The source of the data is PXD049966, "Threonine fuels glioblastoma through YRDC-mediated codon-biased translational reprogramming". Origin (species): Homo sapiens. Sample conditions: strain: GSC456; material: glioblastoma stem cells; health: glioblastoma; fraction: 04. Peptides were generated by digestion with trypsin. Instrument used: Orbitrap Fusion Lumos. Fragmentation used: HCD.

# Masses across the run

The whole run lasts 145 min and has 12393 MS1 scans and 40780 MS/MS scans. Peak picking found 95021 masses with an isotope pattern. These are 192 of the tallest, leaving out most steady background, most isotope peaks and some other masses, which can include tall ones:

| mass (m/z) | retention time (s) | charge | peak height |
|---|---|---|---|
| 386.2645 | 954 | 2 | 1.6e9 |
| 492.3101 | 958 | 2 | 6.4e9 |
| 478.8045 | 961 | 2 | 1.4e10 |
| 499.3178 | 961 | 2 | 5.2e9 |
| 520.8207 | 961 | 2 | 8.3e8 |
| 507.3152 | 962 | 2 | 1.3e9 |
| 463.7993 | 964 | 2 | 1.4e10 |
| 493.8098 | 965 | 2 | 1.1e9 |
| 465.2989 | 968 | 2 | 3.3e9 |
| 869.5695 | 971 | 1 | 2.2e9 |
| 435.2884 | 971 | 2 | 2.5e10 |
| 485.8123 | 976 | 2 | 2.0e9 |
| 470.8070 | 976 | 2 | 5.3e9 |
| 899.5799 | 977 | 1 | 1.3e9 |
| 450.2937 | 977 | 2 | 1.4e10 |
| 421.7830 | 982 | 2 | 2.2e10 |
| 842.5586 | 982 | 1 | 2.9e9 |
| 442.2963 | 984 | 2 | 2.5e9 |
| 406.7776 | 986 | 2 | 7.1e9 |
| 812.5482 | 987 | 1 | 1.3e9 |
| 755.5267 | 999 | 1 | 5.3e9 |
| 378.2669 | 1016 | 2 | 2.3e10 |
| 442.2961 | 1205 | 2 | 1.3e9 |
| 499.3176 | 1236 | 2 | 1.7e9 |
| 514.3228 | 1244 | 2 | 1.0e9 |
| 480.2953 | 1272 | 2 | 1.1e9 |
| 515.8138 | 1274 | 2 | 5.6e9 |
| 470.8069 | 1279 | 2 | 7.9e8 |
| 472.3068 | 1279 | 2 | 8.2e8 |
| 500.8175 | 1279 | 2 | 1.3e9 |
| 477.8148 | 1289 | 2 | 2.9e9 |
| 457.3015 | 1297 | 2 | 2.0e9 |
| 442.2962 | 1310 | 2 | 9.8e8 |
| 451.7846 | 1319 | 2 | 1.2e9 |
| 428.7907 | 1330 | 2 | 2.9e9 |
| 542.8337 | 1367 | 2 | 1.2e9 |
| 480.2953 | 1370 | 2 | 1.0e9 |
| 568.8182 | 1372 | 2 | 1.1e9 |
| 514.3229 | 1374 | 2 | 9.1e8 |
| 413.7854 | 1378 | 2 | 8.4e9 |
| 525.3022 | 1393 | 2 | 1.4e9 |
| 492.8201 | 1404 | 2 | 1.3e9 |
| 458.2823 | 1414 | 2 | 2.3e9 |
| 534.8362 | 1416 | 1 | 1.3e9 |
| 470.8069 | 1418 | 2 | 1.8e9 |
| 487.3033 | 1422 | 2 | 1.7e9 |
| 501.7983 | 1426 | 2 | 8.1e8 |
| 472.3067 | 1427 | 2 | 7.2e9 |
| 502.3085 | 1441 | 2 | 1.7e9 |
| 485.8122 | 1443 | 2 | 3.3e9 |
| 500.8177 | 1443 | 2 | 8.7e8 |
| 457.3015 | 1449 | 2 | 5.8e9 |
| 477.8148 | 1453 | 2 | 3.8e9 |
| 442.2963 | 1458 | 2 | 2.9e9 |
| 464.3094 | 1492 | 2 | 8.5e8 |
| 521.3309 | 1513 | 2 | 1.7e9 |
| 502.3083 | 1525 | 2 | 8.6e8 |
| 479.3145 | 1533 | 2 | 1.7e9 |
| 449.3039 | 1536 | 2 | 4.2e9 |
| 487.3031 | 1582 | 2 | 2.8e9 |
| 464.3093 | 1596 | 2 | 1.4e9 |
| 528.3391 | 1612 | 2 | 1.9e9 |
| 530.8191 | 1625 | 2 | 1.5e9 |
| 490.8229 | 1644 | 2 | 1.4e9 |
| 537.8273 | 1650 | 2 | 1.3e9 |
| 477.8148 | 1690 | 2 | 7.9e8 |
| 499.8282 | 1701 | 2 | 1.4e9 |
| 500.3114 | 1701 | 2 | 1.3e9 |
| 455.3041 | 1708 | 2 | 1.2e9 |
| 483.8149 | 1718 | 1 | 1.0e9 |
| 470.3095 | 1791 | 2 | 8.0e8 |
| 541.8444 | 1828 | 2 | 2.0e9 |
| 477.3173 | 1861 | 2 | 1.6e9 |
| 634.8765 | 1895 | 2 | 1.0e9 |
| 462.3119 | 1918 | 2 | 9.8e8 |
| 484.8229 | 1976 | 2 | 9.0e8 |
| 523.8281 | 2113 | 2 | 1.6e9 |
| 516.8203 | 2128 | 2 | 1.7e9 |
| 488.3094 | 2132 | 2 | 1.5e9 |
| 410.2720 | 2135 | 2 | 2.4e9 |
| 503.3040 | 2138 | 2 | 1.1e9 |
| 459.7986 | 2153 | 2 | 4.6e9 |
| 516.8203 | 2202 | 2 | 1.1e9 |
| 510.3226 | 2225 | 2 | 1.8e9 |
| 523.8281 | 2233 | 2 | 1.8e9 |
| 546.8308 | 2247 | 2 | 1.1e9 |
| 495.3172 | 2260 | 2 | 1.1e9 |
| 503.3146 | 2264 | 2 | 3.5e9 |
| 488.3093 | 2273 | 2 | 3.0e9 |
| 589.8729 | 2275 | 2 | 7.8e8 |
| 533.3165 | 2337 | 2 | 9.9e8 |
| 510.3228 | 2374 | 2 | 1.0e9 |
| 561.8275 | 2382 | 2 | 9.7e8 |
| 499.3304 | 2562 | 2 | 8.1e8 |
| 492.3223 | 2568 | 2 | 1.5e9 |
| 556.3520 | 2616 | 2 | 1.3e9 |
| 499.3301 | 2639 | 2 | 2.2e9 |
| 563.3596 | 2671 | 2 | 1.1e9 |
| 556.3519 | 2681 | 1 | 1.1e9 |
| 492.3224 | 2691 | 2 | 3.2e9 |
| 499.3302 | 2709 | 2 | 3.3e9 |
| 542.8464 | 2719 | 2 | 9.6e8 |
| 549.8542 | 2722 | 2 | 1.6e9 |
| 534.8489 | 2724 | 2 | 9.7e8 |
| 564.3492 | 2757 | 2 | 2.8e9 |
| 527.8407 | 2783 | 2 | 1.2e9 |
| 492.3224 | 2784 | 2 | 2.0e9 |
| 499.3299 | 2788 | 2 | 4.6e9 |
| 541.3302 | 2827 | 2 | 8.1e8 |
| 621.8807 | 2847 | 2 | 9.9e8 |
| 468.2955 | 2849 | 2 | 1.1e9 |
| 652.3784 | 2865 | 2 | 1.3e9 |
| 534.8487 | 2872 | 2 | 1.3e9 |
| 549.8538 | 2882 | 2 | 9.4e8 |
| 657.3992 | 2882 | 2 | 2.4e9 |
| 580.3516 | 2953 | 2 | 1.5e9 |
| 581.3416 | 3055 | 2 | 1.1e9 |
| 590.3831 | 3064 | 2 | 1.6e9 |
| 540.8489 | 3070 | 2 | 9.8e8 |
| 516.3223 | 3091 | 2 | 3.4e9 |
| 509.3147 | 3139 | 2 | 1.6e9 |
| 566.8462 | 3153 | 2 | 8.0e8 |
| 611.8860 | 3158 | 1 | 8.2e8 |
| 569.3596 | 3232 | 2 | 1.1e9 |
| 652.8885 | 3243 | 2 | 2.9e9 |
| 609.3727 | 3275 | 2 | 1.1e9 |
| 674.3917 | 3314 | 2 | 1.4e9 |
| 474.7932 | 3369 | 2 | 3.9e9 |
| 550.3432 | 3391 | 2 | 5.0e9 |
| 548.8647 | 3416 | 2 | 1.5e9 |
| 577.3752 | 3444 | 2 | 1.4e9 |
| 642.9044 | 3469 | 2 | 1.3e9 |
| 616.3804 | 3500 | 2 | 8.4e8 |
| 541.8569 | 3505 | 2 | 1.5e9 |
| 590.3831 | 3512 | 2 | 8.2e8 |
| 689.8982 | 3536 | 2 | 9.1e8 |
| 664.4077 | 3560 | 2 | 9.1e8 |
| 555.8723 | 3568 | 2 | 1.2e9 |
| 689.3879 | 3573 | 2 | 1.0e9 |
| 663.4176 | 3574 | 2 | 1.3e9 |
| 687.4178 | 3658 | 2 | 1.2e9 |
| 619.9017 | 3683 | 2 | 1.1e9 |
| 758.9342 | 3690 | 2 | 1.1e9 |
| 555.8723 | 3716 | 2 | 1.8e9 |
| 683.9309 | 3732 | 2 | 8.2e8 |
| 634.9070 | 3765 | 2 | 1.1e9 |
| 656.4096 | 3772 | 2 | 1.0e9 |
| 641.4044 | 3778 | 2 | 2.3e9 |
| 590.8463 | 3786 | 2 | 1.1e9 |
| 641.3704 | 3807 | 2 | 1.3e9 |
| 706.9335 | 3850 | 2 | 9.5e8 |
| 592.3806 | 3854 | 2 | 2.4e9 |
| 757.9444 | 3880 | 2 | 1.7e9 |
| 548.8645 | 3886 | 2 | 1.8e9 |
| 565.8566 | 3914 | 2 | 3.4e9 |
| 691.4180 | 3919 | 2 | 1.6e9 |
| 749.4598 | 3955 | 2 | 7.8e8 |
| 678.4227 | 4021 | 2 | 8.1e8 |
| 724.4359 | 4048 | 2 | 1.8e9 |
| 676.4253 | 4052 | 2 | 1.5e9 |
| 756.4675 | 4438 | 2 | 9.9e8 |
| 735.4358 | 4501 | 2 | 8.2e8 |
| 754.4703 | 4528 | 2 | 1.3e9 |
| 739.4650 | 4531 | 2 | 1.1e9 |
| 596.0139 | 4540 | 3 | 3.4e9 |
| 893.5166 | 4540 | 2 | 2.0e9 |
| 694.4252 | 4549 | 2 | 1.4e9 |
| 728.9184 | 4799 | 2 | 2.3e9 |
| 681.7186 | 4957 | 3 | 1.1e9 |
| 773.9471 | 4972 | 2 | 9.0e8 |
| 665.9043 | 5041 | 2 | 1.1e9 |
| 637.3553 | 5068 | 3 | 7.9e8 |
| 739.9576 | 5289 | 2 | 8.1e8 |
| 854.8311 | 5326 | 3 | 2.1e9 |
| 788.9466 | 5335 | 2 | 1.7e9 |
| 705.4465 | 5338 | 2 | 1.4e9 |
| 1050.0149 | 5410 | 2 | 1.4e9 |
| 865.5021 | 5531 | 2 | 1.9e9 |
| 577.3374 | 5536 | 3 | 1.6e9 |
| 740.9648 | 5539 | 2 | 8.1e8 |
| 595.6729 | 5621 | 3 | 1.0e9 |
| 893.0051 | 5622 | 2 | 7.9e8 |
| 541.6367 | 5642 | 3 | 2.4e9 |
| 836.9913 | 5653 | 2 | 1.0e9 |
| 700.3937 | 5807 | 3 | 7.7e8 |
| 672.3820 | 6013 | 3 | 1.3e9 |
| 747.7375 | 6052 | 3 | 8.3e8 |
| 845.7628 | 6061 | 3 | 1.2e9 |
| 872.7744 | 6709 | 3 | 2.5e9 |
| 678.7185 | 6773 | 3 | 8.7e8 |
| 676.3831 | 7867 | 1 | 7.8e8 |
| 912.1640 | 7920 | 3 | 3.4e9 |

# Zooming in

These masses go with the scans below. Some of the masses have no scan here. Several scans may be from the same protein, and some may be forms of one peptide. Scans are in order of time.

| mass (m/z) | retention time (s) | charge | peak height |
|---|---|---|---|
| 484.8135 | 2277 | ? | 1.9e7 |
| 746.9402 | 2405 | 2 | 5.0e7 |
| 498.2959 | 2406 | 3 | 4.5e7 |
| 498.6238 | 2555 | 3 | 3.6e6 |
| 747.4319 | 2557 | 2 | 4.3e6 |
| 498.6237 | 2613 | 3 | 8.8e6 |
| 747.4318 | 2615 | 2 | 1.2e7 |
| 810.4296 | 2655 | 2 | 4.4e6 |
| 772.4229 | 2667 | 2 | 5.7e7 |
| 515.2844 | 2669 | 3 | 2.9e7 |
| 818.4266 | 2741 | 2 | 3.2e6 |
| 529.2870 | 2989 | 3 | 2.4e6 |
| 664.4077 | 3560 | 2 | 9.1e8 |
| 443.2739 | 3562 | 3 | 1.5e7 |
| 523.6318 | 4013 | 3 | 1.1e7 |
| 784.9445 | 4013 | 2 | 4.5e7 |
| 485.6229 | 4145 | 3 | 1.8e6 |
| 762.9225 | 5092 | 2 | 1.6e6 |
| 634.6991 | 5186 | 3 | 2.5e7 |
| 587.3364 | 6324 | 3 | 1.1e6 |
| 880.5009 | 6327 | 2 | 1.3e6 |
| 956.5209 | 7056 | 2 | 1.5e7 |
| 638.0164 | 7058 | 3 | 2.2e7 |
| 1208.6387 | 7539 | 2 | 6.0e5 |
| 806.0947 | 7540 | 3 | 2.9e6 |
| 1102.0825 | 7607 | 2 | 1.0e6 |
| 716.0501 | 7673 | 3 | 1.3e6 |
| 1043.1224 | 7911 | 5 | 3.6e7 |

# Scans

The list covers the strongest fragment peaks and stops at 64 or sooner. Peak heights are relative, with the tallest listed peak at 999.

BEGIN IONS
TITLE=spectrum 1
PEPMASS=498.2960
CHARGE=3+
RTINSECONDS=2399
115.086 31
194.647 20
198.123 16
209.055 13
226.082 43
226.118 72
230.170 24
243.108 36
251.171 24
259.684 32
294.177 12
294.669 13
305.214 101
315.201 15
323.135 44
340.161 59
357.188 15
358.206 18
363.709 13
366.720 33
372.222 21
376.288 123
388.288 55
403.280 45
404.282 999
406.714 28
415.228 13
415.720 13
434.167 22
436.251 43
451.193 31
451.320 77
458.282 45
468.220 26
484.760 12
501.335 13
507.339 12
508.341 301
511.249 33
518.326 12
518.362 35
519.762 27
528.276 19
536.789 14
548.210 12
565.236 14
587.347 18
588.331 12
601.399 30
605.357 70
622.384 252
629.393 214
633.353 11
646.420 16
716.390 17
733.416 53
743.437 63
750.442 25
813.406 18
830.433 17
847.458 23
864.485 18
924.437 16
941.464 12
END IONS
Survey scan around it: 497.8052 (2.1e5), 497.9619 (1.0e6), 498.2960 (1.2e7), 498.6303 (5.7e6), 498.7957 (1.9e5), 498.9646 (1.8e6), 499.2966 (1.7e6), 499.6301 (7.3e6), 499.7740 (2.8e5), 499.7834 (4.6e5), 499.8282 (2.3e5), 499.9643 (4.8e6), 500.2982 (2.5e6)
Ion assignments: 198.123 (internal PQ-CO) | 226.118 (internal PQ) | 243.108 (internal QN) | 305.214 (intact tag) | 340.161 (internal PQN) | 376.288 (a1+) | 404.282 (b1+) | 451.320 (y1+) | 468.220 (internal PQNQ) | 501.335 (b2+) | 508.341 (y2+) | 536.789 (y7-NH3++) | 601.399 (a3+) | 605.357 (y3-NH3+) | 622.384 (y3+) | 629.393 (b3+) | 733.416 (y4-NH3+) | 743.437 (b4+) | 750.442 (y4+) | 847.458 (y5-NH3+) | 864.485 (y5+)
Proposed peptide: (+304.21)-VPQNQNGK(+304.21) [0.99]

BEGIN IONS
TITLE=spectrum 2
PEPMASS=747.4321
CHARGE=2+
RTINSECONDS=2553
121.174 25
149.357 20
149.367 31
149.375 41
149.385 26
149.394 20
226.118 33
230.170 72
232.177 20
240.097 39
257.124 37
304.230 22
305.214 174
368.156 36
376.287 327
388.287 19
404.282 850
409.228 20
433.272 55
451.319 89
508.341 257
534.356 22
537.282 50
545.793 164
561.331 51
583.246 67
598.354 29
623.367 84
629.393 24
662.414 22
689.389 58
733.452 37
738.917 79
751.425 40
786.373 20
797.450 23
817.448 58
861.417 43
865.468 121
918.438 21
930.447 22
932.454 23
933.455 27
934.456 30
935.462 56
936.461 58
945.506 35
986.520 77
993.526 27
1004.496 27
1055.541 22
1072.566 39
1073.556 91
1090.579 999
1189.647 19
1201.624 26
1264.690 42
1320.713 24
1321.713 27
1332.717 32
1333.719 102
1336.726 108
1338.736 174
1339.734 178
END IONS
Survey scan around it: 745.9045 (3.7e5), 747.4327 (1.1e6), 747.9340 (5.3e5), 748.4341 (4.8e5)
Relative to scan 1, this peptide measures about 0.98 Da heavier. The peaks in common include scan 1's b1+, b3+, y1+ and y2+. Moved by the same mass: that scan's y3+ to 623.367, y4+ to 751.425, y5+ to 865.468.
Ion assignments: 226.118 (internal PQ) | 305.214 (intact tag) | 376.287 (a1+) | 404.282 (b1+) | 451.319 (y1+) | 508.341 (y2+) | 537.282 (y7-NH3++) | 545.793 (y7++) | 583.246 (internal PQNQN(+0.98)) | 623.367 (y3+) | 629.393 (b3+) | 738.917 (precursor-NH3++) | 751.425 (y4+) | 865.468 (y5+) | 986.520 (b6+) | 993.526 (y6+) | 1073.556 (y7-NH3+) | 1090.579 (y7+)
Proposed peptide: (+304.21)-VPQNQN(+0.98)GK(+304.21) [0.99]

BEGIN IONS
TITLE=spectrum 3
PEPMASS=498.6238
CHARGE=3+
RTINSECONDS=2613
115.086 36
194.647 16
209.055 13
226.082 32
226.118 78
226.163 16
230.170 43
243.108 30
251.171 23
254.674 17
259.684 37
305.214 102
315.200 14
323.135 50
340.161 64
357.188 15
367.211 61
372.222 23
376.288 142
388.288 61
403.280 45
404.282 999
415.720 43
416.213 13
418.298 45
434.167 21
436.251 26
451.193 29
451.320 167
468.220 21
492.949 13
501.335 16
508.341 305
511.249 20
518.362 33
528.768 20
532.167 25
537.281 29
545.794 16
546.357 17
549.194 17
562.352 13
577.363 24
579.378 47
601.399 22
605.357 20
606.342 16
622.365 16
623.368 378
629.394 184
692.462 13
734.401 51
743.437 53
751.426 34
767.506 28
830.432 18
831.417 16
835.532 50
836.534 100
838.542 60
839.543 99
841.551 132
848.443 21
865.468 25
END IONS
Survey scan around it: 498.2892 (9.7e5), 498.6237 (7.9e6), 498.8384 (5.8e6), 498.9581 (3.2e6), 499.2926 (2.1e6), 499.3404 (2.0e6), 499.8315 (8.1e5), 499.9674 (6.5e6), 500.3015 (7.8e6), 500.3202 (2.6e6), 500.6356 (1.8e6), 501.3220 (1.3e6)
Same neutral mass as scan 2, in a different charge state. Recurring here: that scan's b1+, b3+, y1+, y2+, y3+, y4+, y5+ and y7++.
Ion assignments: 226.118 (internal PQ) | 226.163 (y1++) | 243.108 (internal QN) | 254.674 (y2++) | 305.214 (intact tag) | 340.161 (internal PQN) | 376.288 (a1+) | 404.282 (b1+) | 451.320 (y1+) | 468.220 (internal PQNQ) | 492.949 (precursor-NH3+++) | 501.335 (b2+) | 508.341 (y2+) | 537.281 (y7-NH3++) | 545.794 (y7++) | 601.399 (a3+) | 605.357 (y3-H2O+) | 606.342 (y3-NH3+) | 623.368 (y3+) | 629.394 (b3+) | 734.401 (y4-NH3+) | 743.437 (b4+) | 751.426 (y4+) | 848.443 (y5-NH3+) | 865.468 (y5+)
Proposed peptide: (+304.21)-VPQNQN(+0.98)GK(+304.21) [0.99]

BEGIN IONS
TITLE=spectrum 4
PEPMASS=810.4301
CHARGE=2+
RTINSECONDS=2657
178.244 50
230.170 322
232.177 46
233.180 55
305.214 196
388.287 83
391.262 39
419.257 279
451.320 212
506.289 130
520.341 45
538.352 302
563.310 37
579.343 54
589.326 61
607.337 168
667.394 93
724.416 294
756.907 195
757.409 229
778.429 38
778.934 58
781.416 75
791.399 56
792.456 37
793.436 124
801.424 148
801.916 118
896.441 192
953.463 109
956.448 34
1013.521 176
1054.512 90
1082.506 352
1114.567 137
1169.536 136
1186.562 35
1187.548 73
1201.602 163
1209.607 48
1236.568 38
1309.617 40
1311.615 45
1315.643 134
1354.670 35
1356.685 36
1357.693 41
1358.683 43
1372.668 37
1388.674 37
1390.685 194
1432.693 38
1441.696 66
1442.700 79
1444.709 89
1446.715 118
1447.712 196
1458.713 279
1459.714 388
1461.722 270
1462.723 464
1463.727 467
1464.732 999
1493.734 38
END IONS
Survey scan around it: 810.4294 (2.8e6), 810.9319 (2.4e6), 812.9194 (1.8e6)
Ion assignments: 305.214 (intact tag) | 391.262 (a1+) | 419.257 (b1+) | 451.320 (y1+) | 506.289 (b2+) | 520.341 (y2-H2O+) | 538.352 (y2+) | 579.343 (a3+) | 589.326 (b3-H2O+) | 607.337 (b3+) | 667.394 (y3+) | 724.416 (y4+) | 791.399 (b4-H2O+) | 793.436 (y5-H2O+) | 801.424 (precursor-H2O++) | 801.916 (precursor-NH3++) | 896.441 (b5+) | 953.463 (b6+) | 1013.521 (y6+) | 1054.512 (a7+) | 1082.506 (b7+) | 1114.567 (y7+) | 1169.536 (b8+) | 1201.602 (y8+)
Proposed peptide: (+304.21)-NSTW(+15.99)SGESK(+304.21) [0.75]

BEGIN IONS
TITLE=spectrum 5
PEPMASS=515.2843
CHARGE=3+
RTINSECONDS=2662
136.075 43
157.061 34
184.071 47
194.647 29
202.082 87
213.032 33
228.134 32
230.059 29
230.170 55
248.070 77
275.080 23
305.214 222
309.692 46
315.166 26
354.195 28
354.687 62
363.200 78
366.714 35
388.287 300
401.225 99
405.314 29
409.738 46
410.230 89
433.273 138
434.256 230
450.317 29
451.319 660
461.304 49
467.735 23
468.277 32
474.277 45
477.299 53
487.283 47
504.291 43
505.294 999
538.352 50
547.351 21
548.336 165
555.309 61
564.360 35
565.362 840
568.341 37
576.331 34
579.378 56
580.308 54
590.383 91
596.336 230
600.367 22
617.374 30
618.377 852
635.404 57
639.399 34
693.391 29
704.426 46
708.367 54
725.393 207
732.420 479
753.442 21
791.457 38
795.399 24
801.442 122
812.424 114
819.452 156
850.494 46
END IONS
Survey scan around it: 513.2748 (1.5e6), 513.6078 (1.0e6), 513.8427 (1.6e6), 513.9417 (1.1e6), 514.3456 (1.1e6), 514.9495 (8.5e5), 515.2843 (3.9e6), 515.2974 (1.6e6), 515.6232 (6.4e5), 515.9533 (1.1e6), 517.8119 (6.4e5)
Ion assignments: 184.071 (internal NS-H2O) | 202.082 (internal NS) | 228.134 (internal LN) | 230.059 (internal SC(+57.02)-H2O) | 248.070 (internal SC(+57.02)) | 275.080 (internal C(+57.02)N) | 305.214 (intact tag) | 315.166 (internal LNS) | 354.687 (y3-NH3++) | 363.200 (y3++) | 434.256 (b1+) | 451.319 (y1+) | 477.299 (a2+) | 487.283 (b2-H2O+) | 505.294 (b2+) | 547.351 (y2-H2O+) | 548.336 (y2-NH3+) | 565.362 (y2+) | 590.383 (a3+) | 600.367 (b3-H2O+) | 618.377 (b3+) | 704.426 (a4+) | 708.367 (y3-NH3+) | 725.393 (y3+) | 732.420 (b4+) | 791.457 (a5+) | 795.399 (y4-NH3+) | 801.442 (b5-H2O+) | 812.424 (y4+) | 819.452 (b5+)
Proposed peptide: (+304.21)-EALNSC(+57.02)NK(+304.21) [0.99]

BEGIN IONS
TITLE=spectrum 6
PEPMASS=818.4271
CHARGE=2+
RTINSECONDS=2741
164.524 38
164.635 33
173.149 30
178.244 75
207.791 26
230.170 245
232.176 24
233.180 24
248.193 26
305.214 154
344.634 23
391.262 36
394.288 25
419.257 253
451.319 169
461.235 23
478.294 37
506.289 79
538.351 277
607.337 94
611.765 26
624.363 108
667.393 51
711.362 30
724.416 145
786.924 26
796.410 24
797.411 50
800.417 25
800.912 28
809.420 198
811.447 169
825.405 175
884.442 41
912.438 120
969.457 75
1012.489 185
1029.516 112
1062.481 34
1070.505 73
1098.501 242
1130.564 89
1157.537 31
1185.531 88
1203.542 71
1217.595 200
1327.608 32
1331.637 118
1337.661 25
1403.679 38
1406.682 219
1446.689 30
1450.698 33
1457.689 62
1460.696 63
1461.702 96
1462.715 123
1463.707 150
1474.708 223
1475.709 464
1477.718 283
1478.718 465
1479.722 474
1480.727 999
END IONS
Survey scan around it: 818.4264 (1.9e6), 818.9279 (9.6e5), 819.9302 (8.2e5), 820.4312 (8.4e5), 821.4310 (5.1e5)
Ion assignments: 305.214 (intact tag) | 391.262 (a1+) | 419.257 (b1+) | 451.319 (y1+) | 478.294 (a2+) | 506.289 (b2+) | 538.351 (y2+) | 607.337 (b3+) | 667.393 (y3+) | 724.416 (y4+) | 797.411 (a4+) | 809.420 (precursor-H2O++) | 811.447 (y5+) | 825.405 (b4+) | 884.442 (a5+) | 912.438 (b5+) | 969.457 (b6+) | 1012.489 (y6-NH3+) | 1029.516 (y6+) | 1070.505 (a7+) | 1098.501 (b7+) | 1130.564 (y7+) | 1157.537 (a8+) | 1185.531 (b8+) | 1217.595 (y8+)
Proposed peptide: (+304.21)-NSTW(+31.99)SGESK(+304.21) [0.90]

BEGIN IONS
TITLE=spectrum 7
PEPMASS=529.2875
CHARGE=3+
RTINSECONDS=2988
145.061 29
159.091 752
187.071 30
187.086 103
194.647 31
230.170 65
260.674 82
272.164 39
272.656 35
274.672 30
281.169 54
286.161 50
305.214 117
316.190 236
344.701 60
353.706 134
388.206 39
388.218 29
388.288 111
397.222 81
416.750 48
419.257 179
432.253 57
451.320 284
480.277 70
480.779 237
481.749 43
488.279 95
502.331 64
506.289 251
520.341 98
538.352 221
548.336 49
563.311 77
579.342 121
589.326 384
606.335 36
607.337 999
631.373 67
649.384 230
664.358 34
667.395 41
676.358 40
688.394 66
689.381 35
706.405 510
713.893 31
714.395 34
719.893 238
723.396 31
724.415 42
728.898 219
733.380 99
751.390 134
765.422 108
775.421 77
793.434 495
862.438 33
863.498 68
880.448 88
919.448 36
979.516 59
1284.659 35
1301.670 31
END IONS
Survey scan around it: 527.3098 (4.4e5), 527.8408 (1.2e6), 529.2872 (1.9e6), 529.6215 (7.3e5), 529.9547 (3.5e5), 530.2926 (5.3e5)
Ion assignments: -
Proposed peptide: no peptide assigned

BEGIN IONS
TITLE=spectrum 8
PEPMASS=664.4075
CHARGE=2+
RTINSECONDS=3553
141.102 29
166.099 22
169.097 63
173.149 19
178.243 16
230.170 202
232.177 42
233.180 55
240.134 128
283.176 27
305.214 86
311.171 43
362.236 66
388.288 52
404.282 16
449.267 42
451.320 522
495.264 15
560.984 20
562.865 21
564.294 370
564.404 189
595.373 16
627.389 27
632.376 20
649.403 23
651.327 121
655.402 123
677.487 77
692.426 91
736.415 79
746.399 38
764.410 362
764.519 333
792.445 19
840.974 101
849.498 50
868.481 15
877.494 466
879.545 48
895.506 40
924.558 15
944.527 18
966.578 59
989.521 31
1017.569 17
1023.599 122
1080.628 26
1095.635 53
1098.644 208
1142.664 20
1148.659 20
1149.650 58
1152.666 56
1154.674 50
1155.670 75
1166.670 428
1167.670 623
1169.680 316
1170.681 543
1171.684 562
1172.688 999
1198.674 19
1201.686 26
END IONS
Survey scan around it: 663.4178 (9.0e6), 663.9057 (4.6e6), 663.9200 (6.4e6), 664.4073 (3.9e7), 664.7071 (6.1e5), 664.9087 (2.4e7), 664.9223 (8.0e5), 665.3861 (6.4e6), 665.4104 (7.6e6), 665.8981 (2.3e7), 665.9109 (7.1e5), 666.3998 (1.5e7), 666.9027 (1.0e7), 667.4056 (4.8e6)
Ion assignments: 305.214 (intact tag) | 362.236 (b1+) | 449.267 (b2+) | 451.320 (y1+) | 564.294 (b3+) | 564.404 (y2+) | 651.327 (b4+) | 655.402 (precursor-H2O++) | 677.487 (y3+) | 736.415 (a5+) | 746.399 (b5-H2O+) | 764.410 (b5+) | 764.519 (y4+) | 849.498 (a6+) | 877.494 (b6+) | 879.545 (y5+) | 966.578 (y6+)
Proposed peptide: (+304.21)-GSDSLIK(+304.21) [0.99]

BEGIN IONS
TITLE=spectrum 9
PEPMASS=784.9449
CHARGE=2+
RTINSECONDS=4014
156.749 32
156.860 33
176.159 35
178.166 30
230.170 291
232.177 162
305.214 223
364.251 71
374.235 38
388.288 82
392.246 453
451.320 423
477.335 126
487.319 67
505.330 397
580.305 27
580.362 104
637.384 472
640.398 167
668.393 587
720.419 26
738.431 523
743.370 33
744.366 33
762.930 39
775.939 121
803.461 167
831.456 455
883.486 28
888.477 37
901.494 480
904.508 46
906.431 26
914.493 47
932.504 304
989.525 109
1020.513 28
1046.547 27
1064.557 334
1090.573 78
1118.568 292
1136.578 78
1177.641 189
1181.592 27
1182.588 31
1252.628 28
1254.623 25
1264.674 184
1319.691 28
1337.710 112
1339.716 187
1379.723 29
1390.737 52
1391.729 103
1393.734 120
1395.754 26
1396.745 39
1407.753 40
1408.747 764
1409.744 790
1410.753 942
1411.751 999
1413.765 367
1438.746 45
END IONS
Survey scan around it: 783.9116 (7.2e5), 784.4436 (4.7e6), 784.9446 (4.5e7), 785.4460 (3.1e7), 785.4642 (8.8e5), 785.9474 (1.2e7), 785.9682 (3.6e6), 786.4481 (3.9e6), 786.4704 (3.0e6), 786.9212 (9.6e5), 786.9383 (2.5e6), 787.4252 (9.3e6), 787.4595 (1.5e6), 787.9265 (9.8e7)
Ion assignments: 305.214 (intact tag) | 364.251 (a1+) | 392.246 (b1+) | 451.320 (y1+) | 477.335 (a2+) | 487.319 (b2-H2O+) | 505.330 (b2+) | 580.362 (y2+) | 637.384 (y3+) | 640.398 (a3+) | 668.393 (b3+) | 720.419 (y4-H2O+) | 738.431 (y4+) | 775.939 (precursor-H2O++) | 803.461 (a4+) | 831.456 (b4+) | 883.486 (y5-H2O+) | 901.494 (y5+) | 904.508 (a5+) | 914.493 (b5-H2O+) | 932.504 (b5+) | 989.525 (b6+) | 1046.547 (y6-H2O+) | 1064.557 (y6+) | 1090.573 (a7+) | 1118.568 (b7+) | 1177.641 (y7+)
Proposed peptide: (+304.21)-SLYYTGEK(+304.21) [0.99]

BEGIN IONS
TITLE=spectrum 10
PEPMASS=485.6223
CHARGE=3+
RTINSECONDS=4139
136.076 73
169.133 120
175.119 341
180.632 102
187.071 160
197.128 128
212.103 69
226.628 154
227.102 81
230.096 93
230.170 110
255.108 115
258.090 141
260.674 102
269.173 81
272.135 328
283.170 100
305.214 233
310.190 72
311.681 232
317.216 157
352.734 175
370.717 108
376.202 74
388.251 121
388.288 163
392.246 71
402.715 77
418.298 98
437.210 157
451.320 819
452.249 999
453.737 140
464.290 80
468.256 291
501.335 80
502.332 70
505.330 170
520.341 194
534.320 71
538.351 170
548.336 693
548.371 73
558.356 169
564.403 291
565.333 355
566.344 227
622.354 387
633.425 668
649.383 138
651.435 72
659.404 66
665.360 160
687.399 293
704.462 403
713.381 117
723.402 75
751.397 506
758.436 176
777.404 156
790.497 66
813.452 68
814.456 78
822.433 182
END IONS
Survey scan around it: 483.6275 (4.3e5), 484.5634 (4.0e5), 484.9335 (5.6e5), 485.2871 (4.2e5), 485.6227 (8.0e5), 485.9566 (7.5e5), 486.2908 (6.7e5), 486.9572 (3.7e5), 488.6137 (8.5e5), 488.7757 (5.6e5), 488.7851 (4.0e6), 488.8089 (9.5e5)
Ion assignments: 260.674 (y2++) | 305.214 (intact tag) | 317.216 (y3++) | 352.734 (y4++) | 451.320 (y1+) | 452.249 (b1+) | 464.290 (precursor-CH4SO+++) | 501.335 (b2-CH4SO+) | 502.332 (y2-H2O+) | 520.341 (y2+) | 558.356 (b3-CH4SO+) | 565.333 (b2+) | 622.354 (b3+) | 633.425 (y3+) | 687.399 (b4-CH4SO+) | 704.462 (y4+) | 723.402 (a4+) | 751.397 (b4+) | 758.436 (b5-CH4SO+) | 822.433 (b5+)
Proposed peptide: (+304.21)-M(+15.99)LGEALS(-18.01)K(+304.21) [0.90]

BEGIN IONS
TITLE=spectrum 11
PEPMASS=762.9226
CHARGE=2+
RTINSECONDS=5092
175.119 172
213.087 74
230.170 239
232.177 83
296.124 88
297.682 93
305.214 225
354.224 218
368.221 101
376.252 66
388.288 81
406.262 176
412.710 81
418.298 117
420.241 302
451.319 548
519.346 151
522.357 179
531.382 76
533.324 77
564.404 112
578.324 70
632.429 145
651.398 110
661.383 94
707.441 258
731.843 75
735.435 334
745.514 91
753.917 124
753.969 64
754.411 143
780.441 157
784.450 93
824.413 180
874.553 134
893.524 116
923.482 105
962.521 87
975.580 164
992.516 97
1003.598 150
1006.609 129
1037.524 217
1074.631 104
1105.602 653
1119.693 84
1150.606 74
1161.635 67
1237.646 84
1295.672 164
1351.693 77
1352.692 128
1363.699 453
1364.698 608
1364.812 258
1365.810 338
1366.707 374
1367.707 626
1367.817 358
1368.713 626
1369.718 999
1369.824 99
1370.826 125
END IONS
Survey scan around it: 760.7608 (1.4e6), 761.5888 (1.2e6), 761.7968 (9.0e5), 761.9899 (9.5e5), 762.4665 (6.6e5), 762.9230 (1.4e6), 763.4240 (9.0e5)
Ion assignments: 175.119 (y1+) | 305.214 (intact tag) | 420.241 (b1+) | 533.324 (b2+) | 661.383 (b3+) | 753.917 (precursor-H2O++) | 754.411 (precursor-NH3++) | 824.413 (b4+) | 923.482 (b5+) | 992.516 (y8+) | 1037.524 (b6+) | 1105.602 (y9+) | 1150.606 (b7+) | 1237.646 (b8+)
Proposed peptide: (+304.21)-DLQM(+31.99)VNISLR [0.90]

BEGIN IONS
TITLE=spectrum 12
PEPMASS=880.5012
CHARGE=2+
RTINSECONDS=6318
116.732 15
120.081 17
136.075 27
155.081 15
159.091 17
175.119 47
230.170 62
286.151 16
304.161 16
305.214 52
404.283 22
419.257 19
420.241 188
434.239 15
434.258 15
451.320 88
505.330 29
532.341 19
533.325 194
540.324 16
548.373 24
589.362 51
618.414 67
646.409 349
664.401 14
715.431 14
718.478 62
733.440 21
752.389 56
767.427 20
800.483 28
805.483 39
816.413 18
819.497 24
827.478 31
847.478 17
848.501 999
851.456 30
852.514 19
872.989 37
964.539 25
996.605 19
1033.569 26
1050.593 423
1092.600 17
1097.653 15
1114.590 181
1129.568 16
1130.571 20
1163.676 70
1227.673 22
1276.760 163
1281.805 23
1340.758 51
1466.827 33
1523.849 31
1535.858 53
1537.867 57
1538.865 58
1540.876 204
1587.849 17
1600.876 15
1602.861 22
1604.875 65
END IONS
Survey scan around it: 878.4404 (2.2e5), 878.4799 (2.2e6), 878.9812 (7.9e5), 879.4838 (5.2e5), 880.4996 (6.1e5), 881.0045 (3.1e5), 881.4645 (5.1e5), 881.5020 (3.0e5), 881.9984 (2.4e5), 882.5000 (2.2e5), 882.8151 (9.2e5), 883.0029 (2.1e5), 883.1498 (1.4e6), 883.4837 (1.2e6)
Ion assignments: 175.119 (y1+) | 286.151 (y2-H2O+) | 304.161 (y2+) | 305.214 (intact tag) | 420.241 (b1+) | 505.330 (a2+) | 533.325 (b2+) | 618.414 (a3+) | 646.409 (b3+) | 800.483 (b5+) | 848.501 (precursor-CH4SO++) | 996.605 (b7+) | 1050.593 (y10-CH4SO+) | 1097.653 (b8+) | 1114.590 (y10+) | 1163.676 (y11-CH4SO+) | 1227.673 (y11+) | 1276.760 (y12-CH4SO+) | 1340.758 (y12+)
Proposed peptide: (+304.21)-DLLPGPVTLVM(+15.99)ER [0.99]

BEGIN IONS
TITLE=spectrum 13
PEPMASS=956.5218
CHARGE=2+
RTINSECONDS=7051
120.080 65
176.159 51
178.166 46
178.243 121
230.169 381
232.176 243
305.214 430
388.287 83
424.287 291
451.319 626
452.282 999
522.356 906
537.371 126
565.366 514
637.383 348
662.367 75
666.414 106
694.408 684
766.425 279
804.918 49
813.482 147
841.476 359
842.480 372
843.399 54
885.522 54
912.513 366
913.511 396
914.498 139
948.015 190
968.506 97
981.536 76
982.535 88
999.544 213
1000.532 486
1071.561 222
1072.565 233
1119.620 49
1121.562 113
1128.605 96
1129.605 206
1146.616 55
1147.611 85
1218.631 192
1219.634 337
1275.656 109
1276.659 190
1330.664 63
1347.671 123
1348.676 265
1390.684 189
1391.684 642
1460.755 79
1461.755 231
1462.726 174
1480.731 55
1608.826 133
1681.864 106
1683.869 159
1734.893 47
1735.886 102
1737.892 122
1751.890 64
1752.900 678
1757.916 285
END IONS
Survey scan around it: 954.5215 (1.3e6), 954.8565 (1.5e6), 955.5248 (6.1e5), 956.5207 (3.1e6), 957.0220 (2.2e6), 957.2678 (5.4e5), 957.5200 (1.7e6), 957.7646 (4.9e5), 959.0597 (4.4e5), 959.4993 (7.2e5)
Ion assignments: 120.080 (F immonium) | 305.214 (intact tag) | 424.287 (a1+) | 451.319 (y1+) | 452.282 (b1+) | 522.356 (y2+) | 537.371 (a2+) | 565.366 (b2+) | 637.383 (y3+) | 666.414 (a3+) | 694.408 (b3+) | 766.425 (y4+) | 813.482 (a4+) | 841.476 (b4+) | 842.480 (b4+ isotope) | 912.513 (b5+) | 913.511 (b5+ isotope) | 948.015 (precursor-NH3++) | 981.536 (b6-H2O+) | 982.535 (b6-H2O+ isotope) | 999.544 (b6+) | 1000.532 (y6+) | 1071.561 (y7+) | 1072.565 (y7+ isotope) | 1128.605 (b7-H2O+) | 1146.616 (b7+) | 1218.631 (y8+) | 1275.656 (b8+) | 1347.671 (y9+) | 1390.684 (b9+) | 1460.755 (y10+)
Proposed peptide: (+304.21)-FIEFASFEDAK(+304.21) [0.99]

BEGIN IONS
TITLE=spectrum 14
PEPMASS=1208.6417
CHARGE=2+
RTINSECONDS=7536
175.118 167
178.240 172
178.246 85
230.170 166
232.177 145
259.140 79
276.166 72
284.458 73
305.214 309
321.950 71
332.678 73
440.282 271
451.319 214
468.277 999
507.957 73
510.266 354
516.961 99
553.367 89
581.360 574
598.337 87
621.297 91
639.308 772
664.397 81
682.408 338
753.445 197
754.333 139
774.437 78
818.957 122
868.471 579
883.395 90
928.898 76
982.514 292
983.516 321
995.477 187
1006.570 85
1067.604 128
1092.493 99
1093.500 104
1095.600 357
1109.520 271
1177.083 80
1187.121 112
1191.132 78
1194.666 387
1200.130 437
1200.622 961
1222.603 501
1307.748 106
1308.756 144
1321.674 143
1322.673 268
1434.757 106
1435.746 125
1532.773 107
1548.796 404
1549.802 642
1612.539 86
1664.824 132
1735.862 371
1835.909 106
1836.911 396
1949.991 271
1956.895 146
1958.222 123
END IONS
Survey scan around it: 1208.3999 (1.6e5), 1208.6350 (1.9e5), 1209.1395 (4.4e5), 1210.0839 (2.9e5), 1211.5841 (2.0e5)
Ion assignments: 175.118 (y1+) | 259.140 (y2-NH3+) | 276.166 (y2+) | 305.214 (intact tag) | 440.282 (a1+) | 468.277 (b1+) | 510.266 (y4+) | 553.367 (a2+) | 581.360 (b2+) | 621.297 (y5-H2O+) | 639.308 (y5+) | 664.397 (b3-H2O+) | 682.408 (b3+) | 753.445 (b4+) | 754.333 (y6+) | 868.471 (b5+) | 982.514 (b6+) | 983.516 (b6+ isotope) | 995.477 (y8+) | 1067.604 (a7+) | 1092.493 (y9-NH3+) | 1093.500 (y9-NH3+ isotope) | 1095.600 (b7+) | 1109.520 (y9+) | 1194.666 (b8+) | 1200.130 (precursor-NH3++) | 1200.622 (precursor-NH3++ isotope) | 1222.603 (y10+) | 1307.748 (b9+) | 1308.756 (b9+ isotope) | 1321.674 (y11+) | 1434.757 (y12+) | 1548.796 (y13+) | 1549.802 (y13+ isotope) | 1835.909 (y16+)
Proposed peptide: (+304.21)-YLTADNLVLNLQDESFTR [0.99]

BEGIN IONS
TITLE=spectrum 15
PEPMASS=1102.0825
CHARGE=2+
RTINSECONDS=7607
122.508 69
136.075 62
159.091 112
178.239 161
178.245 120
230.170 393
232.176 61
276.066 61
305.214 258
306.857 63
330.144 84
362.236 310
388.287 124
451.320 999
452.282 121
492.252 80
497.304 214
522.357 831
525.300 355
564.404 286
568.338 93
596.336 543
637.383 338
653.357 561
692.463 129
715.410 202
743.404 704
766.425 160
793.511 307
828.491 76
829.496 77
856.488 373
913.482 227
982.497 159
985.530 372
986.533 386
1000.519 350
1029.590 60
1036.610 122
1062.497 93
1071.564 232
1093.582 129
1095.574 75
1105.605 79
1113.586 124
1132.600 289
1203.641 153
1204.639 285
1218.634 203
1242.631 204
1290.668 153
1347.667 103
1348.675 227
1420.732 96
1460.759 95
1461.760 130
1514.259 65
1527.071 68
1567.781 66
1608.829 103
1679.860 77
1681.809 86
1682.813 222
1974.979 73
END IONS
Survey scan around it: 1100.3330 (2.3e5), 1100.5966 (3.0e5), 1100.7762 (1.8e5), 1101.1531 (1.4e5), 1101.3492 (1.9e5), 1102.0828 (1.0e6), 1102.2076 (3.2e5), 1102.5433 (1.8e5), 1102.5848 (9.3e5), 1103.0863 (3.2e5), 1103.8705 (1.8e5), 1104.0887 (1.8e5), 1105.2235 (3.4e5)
Relative to scan 13, this peptide measures about 291.12 Da heavier. The peaks in common include scan 13's y2+, y3+, y4+, y6+, y7+, y8+, y9+ and y10+. Moved by the same mass: that scan's b1+ to 743.404 (b4+ here), b2+ to 856.488 (b5+ here), b3+ to 985.530 (b6+ here), b4+ to 1132.600 (b7+ here), b5+ to 1203.641 (b8+ here).
Ion assignments: 136.075 (Y immonium) | 305.214 (intact tag) | 362.236 (b1+) | 451.320 (y1+) | 497.304 (a2+) | 522.357 (y2+) | 525.300 (b2+) | 568.338 (a3+) | 596.336 (b3+) | 637.383 (y3+) | 715.410 (a4+) | 743.404 (b4+) | 766.425 (y4+) | 828.491 (a5+) | 829.496 (a5+ isotope) | 856.488 (b5+) | 985.530 (b6+) | 986.533 (b6+ isotope) | 1000.519 (y6+) | 1071.564 (y7+) | 1132.600 (b7+) | 1203.641 (b8+) | 1218.634 (y8+) | 1290.668 (b9+) | 1347.667 (y9+) | 1460.759 (y10+) | 1461.760 (y10+ isotope) | 1681.809 (b12+)
Proposed peptide: (+304.21)-GYAFIEFASFEDAK(+304.21) [0.99]

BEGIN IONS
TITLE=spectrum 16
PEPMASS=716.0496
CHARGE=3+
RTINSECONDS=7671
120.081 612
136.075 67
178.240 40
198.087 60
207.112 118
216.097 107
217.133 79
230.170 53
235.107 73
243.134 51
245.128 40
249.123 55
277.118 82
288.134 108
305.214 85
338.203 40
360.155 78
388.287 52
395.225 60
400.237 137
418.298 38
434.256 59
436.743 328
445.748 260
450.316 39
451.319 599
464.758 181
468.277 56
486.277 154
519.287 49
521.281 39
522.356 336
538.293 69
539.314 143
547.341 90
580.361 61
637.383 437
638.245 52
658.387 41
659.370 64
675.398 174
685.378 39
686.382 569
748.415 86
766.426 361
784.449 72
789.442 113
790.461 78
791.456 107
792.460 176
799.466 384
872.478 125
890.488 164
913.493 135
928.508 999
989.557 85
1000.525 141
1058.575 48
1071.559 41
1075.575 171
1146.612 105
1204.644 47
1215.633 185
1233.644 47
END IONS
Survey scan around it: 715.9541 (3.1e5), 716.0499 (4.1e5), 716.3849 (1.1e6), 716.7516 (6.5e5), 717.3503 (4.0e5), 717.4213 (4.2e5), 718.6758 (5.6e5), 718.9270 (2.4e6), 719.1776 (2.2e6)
Compared with scan 15, the neutral mass is about 57.02 Da lighter. The peaks in common include that scan's y1+, y2+, y3+, y4+, y6+ and y7+. Moved by the same mass: that scan's b2+ to 468.277 (b1+ here), b3+ to 539.314 (b2+ here), b4+ to 686.382 (b3+ here), b5+ to 799.466 (b4+ here), b6+ to 928.508 (b5+ here).
Ion assignments: 120.081 (F immonium) | 136.075 (Y immonium) | 207.112 (internal SF-CO) | 235.107 (internal SF) | 243.134 (internal IE) | 249.123 (internal EF-CO) | 277.118 (internal EF) | 305.214 (intact tag) | 451.319 (y1+) | 468.277 (b1+) | 522.356 (y2+) | 539.314 (b2+) | 637.383 (y3+) | 658.387 (a3+) | 686.382 (b3+) | 748.415 (y4-H2O+) | 766.426 (y4+) | 799.466 (b4+) | 913.493 (y5+) | 928.508 (b5+) | 1000.525 (y6+) | 1071.559 (y7+) | 1075.575 (b6+) | 1146.612 (b7+) | 1215.633 (b8-H2O+) | 1233.644 (b8+)
Proposed peptide: (+304.21)-YAFIEFASFEDAK(+304.21) [0.99]

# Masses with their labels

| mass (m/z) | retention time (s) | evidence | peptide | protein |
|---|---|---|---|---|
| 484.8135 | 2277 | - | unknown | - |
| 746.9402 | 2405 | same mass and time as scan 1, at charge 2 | (+304.21)-VPQNQNGK(+304.21) | NCL |
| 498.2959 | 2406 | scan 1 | (+304.21)-VPQNQNGK(+304.21) | NCL |
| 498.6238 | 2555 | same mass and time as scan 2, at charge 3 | (+304.21)-VPQNQN(+0.98)GK(+304.21) | NCL |
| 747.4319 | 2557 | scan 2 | (+304.21)-VPQNQN(+0.98)GK(+304.21) | NCL |
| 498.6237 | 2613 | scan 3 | (+304.21)-VPQNQN(+0.98)GK(+304.21) | NCL |
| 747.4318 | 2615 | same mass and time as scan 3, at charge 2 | (+304.21)-VPQNQN(+0.98)GK(+304.21) | NCL |
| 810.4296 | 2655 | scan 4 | (+304.21)-NSTW(+15.99)SGESK(+304.21) (uncertain) | NCL, if the peptide is right |
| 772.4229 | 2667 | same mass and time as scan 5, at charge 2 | (+304.21)-EALNSC(+57.02)NK(+304.21) | NCL |
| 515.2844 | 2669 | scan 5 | (+304.21)-EALNSC(+57.02)NK(+304.21) | NCL |
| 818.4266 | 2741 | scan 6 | (+304.21)-NSTW(+31.99)SGESK(+304.21) | NCL |
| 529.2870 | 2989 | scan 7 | unknown | - |
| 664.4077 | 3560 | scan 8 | (+304.21)-GSDSLIK(+304.21) | PHB2 (or a close relative) |
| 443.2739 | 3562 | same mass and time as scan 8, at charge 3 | (+304.21)-GSDSLIK(+304.21) | PHB2 (or a close relative) |
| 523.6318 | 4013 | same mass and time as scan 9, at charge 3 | (+304.21)-SLYYTGEK(+304.21) | NCL |
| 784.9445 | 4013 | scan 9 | (+304.21)-SLYYTGEK(+304.21) | NCL |
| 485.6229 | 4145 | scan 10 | (+304.21)-M(+15.99)LGEALS(-18.01)K(+304.21) | PHB2 |
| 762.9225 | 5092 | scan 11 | (+304.21)-DLQM(+31.99)VNISLR | PHB2 |
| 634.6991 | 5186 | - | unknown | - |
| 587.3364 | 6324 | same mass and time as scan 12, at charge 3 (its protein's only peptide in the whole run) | (+304.21)-DLLPGPVTLVM(+15.99)ER | YRDC (rests on one peptide) |
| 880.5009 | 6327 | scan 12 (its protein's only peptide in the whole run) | (+304.21)-DLLPGPVTLVM(+15.99)ER | YRDC (rests on one peptide) |
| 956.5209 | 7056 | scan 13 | (+304.21)-FIEFASFEDAK(+304.21) | NCL |
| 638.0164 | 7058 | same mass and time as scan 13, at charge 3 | (+304.21)-FIEFASFEDAK(+304.21) | NCL |
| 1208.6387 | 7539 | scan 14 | (+304.21)-YLTADNLVLNLQDESFTR | PHB2 |
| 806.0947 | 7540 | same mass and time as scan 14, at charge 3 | (+304.21)-YLTADNLVLNLQDESFTR | PHB2 |
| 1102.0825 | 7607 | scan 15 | (+304.21)-GYAFIEFASFEDAK(+304.21) | NCL |
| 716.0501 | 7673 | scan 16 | (+304.21)-YAFIEFASFEDAK(+304.21) | NCL |
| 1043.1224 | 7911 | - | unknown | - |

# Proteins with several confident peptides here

- Scans 1, 2, 3, 5, 6, 9, 13, 15 and 16: 7 peptides of Nucleolin (NCL, P19338). These scans cover residues 460-467, 478-486, 514-521 and 524-545 of its 710 residues. Scan 4 may belong here too.
- Scans 8, 10, 11 and 14: 4 peptides of Prohibitin-2 (PHB2, Q99623). These scans cover residues 98-107, 237-244 and 272-296 of its 299 residues. 1 of the peptides could also come from a close relative.